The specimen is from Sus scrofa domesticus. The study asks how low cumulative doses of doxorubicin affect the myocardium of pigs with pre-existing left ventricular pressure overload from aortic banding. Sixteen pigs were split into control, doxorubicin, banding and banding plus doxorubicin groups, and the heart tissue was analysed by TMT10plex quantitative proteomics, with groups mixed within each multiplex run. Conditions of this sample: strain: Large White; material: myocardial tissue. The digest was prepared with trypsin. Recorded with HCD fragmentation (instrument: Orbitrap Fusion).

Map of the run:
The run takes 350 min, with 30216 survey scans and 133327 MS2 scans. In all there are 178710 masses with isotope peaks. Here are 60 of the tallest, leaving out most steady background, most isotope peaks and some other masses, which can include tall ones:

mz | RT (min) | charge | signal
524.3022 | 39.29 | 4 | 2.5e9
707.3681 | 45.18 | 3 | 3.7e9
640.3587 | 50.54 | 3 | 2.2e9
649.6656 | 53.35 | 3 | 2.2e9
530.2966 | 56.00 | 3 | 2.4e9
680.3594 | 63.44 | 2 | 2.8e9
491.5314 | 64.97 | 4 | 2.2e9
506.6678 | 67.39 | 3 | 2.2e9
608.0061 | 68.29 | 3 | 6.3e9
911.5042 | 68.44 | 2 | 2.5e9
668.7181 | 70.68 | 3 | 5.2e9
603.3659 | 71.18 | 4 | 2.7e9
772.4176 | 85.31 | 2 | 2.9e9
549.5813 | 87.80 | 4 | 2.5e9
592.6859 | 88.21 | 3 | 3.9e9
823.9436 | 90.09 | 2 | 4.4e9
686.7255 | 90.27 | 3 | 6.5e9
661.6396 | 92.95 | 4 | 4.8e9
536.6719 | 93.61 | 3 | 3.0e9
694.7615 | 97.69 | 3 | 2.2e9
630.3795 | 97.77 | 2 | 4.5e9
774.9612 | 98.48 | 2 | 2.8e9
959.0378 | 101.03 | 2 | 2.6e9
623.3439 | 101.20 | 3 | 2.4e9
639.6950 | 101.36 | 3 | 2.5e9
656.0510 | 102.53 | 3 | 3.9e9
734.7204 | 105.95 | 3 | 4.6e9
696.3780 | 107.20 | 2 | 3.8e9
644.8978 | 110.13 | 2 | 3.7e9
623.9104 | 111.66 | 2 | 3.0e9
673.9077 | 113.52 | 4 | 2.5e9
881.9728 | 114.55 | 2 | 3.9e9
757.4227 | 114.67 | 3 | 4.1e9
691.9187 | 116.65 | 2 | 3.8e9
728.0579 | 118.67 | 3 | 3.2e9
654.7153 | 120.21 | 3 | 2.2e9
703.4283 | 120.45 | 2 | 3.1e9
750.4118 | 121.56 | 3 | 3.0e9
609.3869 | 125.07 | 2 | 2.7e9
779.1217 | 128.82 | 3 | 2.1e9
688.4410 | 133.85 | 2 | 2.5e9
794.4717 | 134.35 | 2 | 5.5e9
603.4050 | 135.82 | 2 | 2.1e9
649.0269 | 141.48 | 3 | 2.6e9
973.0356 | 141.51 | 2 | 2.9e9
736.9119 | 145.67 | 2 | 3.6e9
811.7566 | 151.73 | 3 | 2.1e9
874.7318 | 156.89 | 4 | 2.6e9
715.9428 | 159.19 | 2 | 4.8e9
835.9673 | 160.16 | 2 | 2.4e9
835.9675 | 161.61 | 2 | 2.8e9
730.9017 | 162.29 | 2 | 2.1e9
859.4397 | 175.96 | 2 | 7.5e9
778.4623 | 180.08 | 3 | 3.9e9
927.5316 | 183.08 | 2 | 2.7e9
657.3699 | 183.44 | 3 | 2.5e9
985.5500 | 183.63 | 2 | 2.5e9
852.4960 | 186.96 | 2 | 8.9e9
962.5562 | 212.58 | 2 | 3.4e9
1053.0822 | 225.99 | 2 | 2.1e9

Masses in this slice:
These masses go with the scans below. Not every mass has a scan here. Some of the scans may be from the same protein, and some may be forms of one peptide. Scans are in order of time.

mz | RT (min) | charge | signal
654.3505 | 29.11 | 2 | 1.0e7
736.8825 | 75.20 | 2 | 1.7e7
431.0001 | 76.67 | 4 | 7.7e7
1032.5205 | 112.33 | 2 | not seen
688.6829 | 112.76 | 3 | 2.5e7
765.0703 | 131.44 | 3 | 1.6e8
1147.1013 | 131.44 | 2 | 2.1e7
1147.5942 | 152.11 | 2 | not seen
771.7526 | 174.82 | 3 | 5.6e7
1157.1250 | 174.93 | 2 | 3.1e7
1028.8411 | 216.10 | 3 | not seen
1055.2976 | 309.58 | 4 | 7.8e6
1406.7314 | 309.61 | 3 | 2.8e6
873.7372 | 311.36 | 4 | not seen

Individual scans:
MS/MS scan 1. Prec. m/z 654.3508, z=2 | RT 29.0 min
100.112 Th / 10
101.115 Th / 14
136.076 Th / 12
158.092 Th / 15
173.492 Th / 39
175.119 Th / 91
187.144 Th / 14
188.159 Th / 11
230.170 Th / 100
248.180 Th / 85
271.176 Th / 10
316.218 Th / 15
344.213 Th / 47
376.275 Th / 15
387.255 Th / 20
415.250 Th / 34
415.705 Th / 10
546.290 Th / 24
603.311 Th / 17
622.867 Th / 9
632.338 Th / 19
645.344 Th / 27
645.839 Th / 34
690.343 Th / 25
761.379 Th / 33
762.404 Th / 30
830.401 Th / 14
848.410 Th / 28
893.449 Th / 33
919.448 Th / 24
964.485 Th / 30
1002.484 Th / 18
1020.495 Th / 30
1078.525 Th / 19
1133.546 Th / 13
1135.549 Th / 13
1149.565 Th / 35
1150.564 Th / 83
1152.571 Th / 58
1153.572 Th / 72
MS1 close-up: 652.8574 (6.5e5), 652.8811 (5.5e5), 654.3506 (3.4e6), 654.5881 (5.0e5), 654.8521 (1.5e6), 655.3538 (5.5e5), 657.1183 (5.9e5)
Proposed sequence: [+229.1629]-NAMGSASATIR, 99%
Peak labels:
- 158.092: y1-NH3
- 175.119: y1
- 230.170: tag ion
- 271.176: y2-NH3
- 316.218: a1
- 344.213: b1
- 387.255: a2
- 415.250: b2
- 546.290: b3
- 603.311: b4
- 645.344: p-H2O++
- 645.839: p-NH3++
- 690.343: b5
- 761.379: b6
- 762.404: y8
- 830.401: b7-H2O
- 848.410: b7
- 893.449: y9
- 919.448: b8
- 964.485: y10
- 1002.484: b9-H2O
- 1020.495: b9

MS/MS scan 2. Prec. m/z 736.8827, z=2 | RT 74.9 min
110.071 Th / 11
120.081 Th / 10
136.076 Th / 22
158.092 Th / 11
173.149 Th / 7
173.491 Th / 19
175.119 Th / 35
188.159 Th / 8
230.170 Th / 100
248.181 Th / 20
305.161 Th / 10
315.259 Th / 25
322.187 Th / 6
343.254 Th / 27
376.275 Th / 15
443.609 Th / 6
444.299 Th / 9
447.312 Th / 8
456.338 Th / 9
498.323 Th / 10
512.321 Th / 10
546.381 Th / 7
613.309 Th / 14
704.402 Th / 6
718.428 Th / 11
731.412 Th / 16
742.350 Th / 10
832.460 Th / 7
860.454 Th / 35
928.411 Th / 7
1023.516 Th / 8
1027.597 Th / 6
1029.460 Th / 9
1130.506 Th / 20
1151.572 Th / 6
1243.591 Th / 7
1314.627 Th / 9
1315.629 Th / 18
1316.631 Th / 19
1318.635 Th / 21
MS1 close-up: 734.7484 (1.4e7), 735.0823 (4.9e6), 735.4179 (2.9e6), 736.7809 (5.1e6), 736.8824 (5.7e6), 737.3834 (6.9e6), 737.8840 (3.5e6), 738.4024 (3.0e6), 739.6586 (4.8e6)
Proposed sequence: [+229.1629]-LTTGEEYQFR, 99%
Peak labels:
- 120.081: imm F
- 136.076: imm Y
- 158.092: y1-NH3
- 175.119: y1
- 230.170: tag ion
- 305.161: y2-NH3
- 315.259: a1
- 322.187: y2
- 343.254: b1
- 444.299: b2
- 613.309: y4
- 731.412: b5
- 742.350: y5
- 832.460: a6
- 860.454: b6
- 928.411: y7
- 1023.516: b7
- 1029.460: y8
- 1130.506: y9
- 1151.572: b8

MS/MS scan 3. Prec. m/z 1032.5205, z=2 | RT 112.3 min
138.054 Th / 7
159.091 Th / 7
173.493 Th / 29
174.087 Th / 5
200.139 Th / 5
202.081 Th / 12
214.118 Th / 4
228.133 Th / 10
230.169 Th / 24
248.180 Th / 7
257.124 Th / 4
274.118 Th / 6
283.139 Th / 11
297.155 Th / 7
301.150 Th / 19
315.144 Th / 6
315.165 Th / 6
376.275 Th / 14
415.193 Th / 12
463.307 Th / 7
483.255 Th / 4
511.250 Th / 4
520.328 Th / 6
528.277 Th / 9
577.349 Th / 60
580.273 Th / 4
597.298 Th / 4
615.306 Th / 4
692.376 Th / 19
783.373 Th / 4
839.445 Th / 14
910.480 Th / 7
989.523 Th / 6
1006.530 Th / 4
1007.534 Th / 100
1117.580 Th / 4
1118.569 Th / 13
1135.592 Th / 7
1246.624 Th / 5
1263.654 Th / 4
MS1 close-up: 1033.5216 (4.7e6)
Proposed sequence: NSVNLSWQQPAFDGGSK[+229.1629], 99%
Peak labels:
- 159.091: imm W
- 174.087: a2
- 200.139: internal-NL-CO
- 202.081: b2
- 214.118: internal-VN
- 228.133: internal-NL
- 230.169: tag ion
- 257.124: internal-QQ
- 274.118: internal-SW
- 283.139: b3-H2O
- 297.155: internal-QPA
- 301.150: b3
- 315.144: internal-WQ
- 315.165: internal-NLS
- 376.275: y1
- 415.193: b4
- 463.307: y2
- 511.250: b5-NH3
- 520.328: y3
- 528.277: b5
- 577.349: y4
- 597.298: b6-H2O
- 615.306: b6
- 692.376: y5
- 783.373: b7-H2O
- 839.445: y6
- 910.480: y7
- 989.523: y8-H2O
- 1007.534: y8
- 1117.580: y9-H2O
- 1118.569: y9-NH3
- 1135.592: y9
- 1246.624: y10-NH3
- 1263.654: y10

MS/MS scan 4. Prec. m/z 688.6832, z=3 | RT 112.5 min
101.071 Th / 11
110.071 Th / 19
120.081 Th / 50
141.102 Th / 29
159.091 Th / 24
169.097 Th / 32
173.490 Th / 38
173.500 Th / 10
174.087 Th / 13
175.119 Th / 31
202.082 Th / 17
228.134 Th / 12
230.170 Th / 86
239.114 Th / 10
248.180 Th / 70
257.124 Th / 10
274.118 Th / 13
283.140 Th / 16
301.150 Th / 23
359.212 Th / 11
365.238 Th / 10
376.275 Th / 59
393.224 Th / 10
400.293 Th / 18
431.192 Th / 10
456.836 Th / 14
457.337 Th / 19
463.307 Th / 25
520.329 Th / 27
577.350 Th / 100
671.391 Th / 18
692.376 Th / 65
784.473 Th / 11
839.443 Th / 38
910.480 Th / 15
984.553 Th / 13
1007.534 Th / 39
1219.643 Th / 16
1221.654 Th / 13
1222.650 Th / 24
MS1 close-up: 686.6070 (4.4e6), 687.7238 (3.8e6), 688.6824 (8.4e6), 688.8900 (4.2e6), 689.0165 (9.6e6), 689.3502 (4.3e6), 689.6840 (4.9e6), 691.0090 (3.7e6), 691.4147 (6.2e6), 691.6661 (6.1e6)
Same neutral mass as scan 3, at another charge and at about the same time. The peaks in common include that scan's y1, y2, y3, y4, y5, y6, y7 and y8.
Proposed sequence: NSVNLSWQQPAFDGGSK[+229.1629], 99%
Peak labels:
- 101.071: imm Q
- 120.081: imm F
- 141.102: internal-PA-CO
- 159.091: imm W
- 169.097: internal-PA
- 174.087: a2
- 202.082: b2
- 228.134: internal-NL
- 230.170: tag ion
- 257.124: internal-QQ
- 274.118: internal-SW
- 283.140: b3-H2O
- 301.150: b3
- 376.275: y1
- 431.192: internal-PAFD
- 463.307: y2
- 520.329: y3
- 577.350: y4
- 692.376: y5
- 839.443: y6
- 910.480: y7
- 1007.534: y8

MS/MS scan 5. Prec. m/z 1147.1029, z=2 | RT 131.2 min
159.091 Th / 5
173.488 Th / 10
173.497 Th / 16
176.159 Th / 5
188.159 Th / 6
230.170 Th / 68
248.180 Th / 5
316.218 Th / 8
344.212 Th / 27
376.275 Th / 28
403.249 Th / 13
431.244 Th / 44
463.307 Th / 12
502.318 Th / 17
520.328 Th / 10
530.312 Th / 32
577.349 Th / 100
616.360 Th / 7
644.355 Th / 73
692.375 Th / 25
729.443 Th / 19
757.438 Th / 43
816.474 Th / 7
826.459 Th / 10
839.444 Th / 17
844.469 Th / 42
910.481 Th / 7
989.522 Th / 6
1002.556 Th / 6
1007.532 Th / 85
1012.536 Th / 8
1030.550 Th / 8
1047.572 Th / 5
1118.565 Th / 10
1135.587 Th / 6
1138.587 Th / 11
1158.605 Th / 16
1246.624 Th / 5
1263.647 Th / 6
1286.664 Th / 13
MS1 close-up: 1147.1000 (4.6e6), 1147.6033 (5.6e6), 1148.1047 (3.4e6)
Relative to scan 4, the neutral mass is about 229.16 Da heavier. Shared peaks include scan 4's y1, y2, y3, y4, y5, y6, y7 and y8. Moved by the same mass: scan 4's b2 to 431.244, b3 to 530.312.
Proposed sequence: [+229.1629]-NSVNLSWQQPAFDGGSK[+229.1629], 99%
Peak labels:
- 159.091: imm W
- 230.170: tag ion
- 316.218: a1
- 344.212: b1
- 376.275: y1
- 403.249: a2
- 431.244: b2
- 463.307: y2
- 502.318: a3
- 520.328: y3
- 530.312: b3
- 577.349: y4
- 616.360: a4
- 644.355: b4
- 692.375: y5
- 729.443: a5
- 757.438: b5
- 816.474: a6
- 826.459: b6-H2O
- 839.444: y6
- 844.469: b6
- 910.481: y7
- 989.522: y8-H2O
- 1002.556: a7
- 1007.532: y8
- 1012.536: b7-H2O
- 1030.550: b7
- 1118.565: y9-NH3
- 1135.587: y9
- 1138.587: p-NH3++
- 1158.605: b8
- 1246.624: y10-NH3
- 1263.647: y10
- 1286.664: b9

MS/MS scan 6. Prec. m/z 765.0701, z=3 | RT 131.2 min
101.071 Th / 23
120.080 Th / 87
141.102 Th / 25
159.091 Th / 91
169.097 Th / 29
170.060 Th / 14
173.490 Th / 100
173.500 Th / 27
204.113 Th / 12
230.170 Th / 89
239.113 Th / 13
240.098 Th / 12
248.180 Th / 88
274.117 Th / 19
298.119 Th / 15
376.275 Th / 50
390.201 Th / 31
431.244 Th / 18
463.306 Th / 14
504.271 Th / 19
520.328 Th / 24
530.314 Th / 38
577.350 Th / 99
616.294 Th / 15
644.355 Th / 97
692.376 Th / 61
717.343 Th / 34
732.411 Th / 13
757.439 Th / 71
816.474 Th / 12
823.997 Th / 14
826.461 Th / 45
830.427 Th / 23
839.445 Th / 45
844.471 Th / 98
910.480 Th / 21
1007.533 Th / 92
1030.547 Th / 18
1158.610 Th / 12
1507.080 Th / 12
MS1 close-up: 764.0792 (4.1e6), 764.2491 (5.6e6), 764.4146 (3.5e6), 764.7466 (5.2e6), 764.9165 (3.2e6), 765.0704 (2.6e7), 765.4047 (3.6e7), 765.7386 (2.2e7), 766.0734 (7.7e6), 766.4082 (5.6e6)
Same neutral mass as scan 5, at another charge and at about the same time. The peaks in common include that scan's y1, y2, y3, y4, y5, y6, y7 and y8.
Proposed sequence: [+229.1629]-NSVNLSWQQPAFDGGSK[+229.1629], 99%
Peak labels:
- 101.071: imm Q
- 120.080: imm F
- 141.102: internal-PA-CO
- 159.091: imm W
- 169.097: internal-PA
- 230.170: tag ion
- 274.117: internal-SW
- 376.275: y1
- 431.244: b2
- 463.306: y2
- 504.271: y8++
- 520.328: y3
- 530.314: b3
- 577.350: y4
- 644.355: b4
- 692.376: y5
- 757.439: b5
- 816.474: a6
- 826.461: b6-H2O
- 839.445: y6
- 844.471: b6
- 910.480: y7
- 1007.533: y8
- 1030.547: b7
- 1158.610: b8

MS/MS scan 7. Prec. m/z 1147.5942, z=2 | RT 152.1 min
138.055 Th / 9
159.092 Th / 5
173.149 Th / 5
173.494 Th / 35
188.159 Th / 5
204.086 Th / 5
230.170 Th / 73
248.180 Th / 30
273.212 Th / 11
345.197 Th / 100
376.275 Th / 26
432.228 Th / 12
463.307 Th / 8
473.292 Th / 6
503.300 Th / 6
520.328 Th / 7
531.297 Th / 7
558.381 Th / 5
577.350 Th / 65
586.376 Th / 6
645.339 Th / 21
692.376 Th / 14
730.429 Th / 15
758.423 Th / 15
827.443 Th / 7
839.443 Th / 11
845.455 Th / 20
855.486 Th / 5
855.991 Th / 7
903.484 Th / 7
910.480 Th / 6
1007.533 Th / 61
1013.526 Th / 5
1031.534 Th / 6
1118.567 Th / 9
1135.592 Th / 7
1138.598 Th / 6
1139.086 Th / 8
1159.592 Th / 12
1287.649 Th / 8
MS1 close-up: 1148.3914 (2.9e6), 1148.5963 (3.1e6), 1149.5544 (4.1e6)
Relative to scan 5, this peptide measures about 0.98 Da heavier. Shared peaks include that scan's y2, y3, y4, y5, y6, y7, y8 and y9. Shifted by that mass: scan 5's b1 to 345.197, b2 to 432.228, b3 to 531.297, b4 to 645.339, b5 to 758.423.
Proposed sequence: [+229.1629]-N[+0.9840]SVNLSWQQPAFDGGSK[+229.1629], 99%
Peak labels:
- 159.092: imm W
- 230.170: tag ion
- 345.197: b1
- 376.275: y1
- 432.228: b2
- 463.307: y2
- 503.300: a3
- 520.328: y3
- 531.297: b3
- 577.350: y4
- 645.339: b4
- 692.376: y5
- 730.429: a5
- 758.423: b5
- 827.443: b6-H2O
- 839.443: y6
- 845.455: b6
- 910.480: y7
- 1007.533: y8
- 1013.526: b7-H2O
- 1031.534: b7
- 1118.567: y9-NH3
- 1135.592: y9
- 1139.086: p-NH3++
- 1159.592: b8
- 1287.649: b9

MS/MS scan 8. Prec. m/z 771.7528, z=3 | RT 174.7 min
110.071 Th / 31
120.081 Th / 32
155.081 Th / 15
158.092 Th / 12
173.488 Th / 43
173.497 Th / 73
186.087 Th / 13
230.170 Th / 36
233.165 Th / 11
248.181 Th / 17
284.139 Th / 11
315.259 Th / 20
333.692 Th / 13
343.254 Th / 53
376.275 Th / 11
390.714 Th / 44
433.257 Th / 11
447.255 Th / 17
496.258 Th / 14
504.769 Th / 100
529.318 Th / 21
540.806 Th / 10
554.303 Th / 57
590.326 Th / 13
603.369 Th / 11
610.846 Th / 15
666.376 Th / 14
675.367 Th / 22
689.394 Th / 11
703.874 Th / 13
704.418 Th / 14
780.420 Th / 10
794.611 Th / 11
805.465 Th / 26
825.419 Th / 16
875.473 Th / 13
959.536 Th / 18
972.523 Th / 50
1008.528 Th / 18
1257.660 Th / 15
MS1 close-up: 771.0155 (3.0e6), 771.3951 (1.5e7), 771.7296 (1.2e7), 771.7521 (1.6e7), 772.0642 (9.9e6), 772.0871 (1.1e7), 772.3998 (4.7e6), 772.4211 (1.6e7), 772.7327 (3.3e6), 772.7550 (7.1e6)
Proposed sequence: [+229.1629]-LPYTTPGPPSTPWVTNVTR, 99%
Peak labels:
- 158.092: y1-NH3
- 230.170: tag ion
- 315.259: a1
- 343.254: b1
- 590.326: y5
- 603.369: b3
- 689.394: y6
- 704.418: b4
- 805.465: b5
- 875.473: y7
- 959.536: b7
- 972.523: y8
- 1257.660: y11

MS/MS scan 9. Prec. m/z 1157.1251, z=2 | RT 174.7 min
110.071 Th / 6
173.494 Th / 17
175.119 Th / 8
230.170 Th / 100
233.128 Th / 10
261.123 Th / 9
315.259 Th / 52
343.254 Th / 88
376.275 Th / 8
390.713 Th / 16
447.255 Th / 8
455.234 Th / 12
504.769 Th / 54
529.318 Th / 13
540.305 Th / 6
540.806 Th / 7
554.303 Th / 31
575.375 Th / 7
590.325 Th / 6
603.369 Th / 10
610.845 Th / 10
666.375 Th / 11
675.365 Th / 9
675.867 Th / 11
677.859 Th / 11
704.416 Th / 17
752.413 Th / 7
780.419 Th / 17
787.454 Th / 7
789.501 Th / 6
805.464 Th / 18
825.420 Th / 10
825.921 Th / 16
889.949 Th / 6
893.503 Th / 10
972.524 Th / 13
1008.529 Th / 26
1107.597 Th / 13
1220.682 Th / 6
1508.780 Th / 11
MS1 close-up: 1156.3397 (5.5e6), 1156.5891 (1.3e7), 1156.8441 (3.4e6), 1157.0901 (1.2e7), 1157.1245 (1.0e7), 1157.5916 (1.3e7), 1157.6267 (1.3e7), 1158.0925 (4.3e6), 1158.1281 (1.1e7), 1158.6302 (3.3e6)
The same neutral mass as scan 8, in a different charge state and at about the same time. Recurring here: that scan's b1, b3, b4, b5, y5 and y8.
Proposed sequence: [+229.1629]-LPYTTPGPPSTPWVTNVTR, 90%
Peak labels:
- 175.119: y1
- 230.170: tag ion
- 315.259: a1
- 343.254: b1
- 575.375: a3
- 590.325: y5
- 603.369: b3
- 677.859: y12++
- 704.416: b4
- 787.454: b5-H2O
- 805.464: b5
- 972.524: y8
- 1508.780: y14

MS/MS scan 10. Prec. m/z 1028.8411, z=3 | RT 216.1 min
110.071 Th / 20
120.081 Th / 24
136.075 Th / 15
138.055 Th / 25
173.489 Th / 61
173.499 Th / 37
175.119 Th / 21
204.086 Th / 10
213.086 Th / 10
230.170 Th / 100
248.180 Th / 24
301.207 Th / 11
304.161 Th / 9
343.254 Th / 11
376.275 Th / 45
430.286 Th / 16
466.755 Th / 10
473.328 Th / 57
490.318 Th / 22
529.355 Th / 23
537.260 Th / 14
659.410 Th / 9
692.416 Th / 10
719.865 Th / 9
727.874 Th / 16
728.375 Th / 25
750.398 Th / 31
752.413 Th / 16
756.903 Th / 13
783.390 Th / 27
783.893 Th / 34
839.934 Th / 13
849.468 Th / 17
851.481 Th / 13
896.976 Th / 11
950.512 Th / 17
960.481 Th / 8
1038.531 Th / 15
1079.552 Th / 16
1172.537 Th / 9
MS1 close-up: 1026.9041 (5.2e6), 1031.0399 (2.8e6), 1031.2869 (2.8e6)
Proposed sequence: [+229.1629]-ASFTNVTETQFTVSGLTQNSQYEFR, 90%
Peak labels:
- 120.081: imm F
- 136.075: imm Y
- 175.119: y1
- 230.170: tag ion
- 301.207: b1
- 750.398: b5
- 849.468: b6
- 950.512: b7
- 1079.552: b8
- 1172.537: y9

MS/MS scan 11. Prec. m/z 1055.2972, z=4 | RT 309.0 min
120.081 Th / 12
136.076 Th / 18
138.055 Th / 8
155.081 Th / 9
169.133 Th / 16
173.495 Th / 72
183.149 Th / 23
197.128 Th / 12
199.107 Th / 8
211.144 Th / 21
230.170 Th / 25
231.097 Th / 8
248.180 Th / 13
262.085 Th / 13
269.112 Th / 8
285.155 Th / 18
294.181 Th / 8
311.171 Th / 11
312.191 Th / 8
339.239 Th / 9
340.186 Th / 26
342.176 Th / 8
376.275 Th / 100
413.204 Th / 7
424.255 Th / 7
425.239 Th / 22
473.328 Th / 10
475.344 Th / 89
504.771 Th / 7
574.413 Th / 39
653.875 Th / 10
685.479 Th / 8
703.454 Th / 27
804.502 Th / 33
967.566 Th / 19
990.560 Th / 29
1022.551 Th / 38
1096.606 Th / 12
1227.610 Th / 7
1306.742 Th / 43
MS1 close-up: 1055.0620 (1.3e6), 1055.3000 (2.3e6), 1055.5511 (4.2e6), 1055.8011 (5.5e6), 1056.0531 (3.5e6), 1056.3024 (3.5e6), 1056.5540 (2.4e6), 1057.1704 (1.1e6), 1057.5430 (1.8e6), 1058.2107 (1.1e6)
Proposed sequence: NAVGSISNPSEVVGPITC[+57.0215]IDSYGGPVIDLPLEYTEVVK[+229.1629], 90%
Peak labels:
- 136.076: imm Y
- 155.081: internal-GP
- 169.133: internal-PV-CO
- 183.149: internal-PI-CO
- 197.128: internal-PV
- 211.144: internal-PI
- 230.170: tag ion
- 231.097: internal-TE
- 262.085: internal-TC[+57.0215]
- 285.155: b3
- 294.181: internal-PIT-H2O
- 311.171: internal-GGPV
- 312.191: internal-PIT
- 340.186: internal-PLE
- 342.176: b4
- 376.275: y1
- 413.204: internal-PSEV
- 425.239: internal-PVID
- 475.344: y2
- 574.413: y3
- 653.875: y9++
- 703.454: y4
- 804.502: y5
- 967.566: y6
- 1096.606: y7
- 1306.742: y9

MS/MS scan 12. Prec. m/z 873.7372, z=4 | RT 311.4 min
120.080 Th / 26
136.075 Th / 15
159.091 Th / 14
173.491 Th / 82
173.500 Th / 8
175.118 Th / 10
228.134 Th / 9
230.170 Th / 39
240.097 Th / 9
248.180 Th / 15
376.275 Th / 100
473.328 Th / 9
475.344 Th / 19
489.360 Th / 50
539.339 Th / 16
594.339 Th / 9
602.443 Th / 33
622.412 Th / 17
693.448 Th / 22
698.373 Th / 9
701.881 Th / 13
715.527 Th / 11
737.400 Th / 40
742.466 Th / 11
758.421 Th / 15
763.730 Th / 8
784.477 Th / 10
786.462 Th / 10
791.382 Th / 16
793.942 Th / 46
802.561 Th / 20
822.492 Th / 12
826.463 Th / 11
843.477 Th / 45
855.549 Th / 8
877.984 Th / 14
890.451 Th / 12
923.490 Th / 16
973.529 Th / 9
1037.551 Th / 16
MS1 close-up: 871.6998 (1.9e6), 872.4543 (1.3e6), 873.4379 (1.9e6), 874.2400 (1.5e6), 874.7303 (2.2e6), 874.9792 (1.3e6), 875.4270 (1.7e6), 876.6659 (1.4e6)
Proposed sequence: [+229.1629]-DDK[+229.1629]ELQTNALVC[+57.0215]VENTTDLASILIK[+229.1629] with an M+1 precursor, 98%
Peak labels:
- 230.170: tag ion
- 376.275: y1
- 489.360: y2
- 594.339: b6++
- 602.443: y3
- 701.881: b8++
- 715.527: y4
- 737.400: b9++
- 793.942: b10++
- 802.561: y5
- 843.477: b11++
- 923.490: b12++
- 1037.551: b14++

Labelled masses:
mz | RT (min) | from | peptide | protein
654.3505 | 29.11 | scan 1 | [+229.1629]-NAMGSASATIR | Titin (A0A8D1CN76)
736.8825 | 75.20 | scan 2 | [+229.1629]-LTTGEEYQFR | Titin (A0A8D1CN76)
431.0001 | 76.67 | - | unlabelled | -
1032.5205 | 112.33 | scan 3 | NSVNLSWQQPAFDGGSK[+229.1629] | Titin (A0A8D1CN76)
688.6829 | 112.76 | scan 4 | NSVNLSWQQPAFDGGSK[+229.1629] | Titin (A0A8D1CN76)
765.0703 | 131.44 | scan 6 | [+229.1629]-NSVNLSWQQPAFDGGSK[+229.1629] | Titin (A0A8D1CN76)
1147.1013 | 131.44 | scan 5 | [+229.1629]-NSVNLSWQQPAFDGGSK[+229.1629] | Titin (A0A8D1CN76)
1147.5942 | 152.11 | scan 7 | [+229.1629]-N[+0.9840]SVNLSWQQPAFDGGSK[+229.1629] | Titin (A0A8D1CN76)
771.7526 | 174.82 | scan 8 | [+229.1629]-LPYTTPGPPSTPWVTNVTR | Titin (A0A8D1CN76)
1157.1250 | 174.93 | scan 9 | [+229.1629]-LPYTTPGPPSTPWVTNVTR | Titin (A0A8D1CN76)
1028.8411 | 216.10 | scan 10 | [+229.1629]-ASFTNVTETQFTVSGLTQNSQYEFR | Titin (A0A8D1CN76)
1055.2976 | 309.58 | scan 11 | NAVGSISNPSEVVGPITC[+57.0215]IDSYGGPVIDLPLEYTEVVK[+229.1629] | Titin (A0A8D1CN76)
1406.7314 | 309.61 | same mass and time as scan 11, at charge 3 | NAVGSISNPSEVVGPITC[+57.0215]IDSYGGPVIDLPLEYTEVVK[+229.1629] | Titin (A0A8D1CN76)
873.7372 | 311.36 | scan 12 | [+229.1629]-DDK[+229.1629]ELQTNALVC[+57.0215]VENTTDLASILIK[+229.1629] with an M+1 precursor | Titin (A0A8D1CN76)

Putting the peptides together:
- Scans 1, 2, 3, 4, 5, 6, 7, 8, 9, 10, 11 and 12: 7 peptides of Titin (A0A8D1CN76). These scans cover residues 20231-20240, 20262-20280, 20379-20395, 20414-20438, 20443-20480, 20506-20530 and 20546-20556 of its 27023 residues.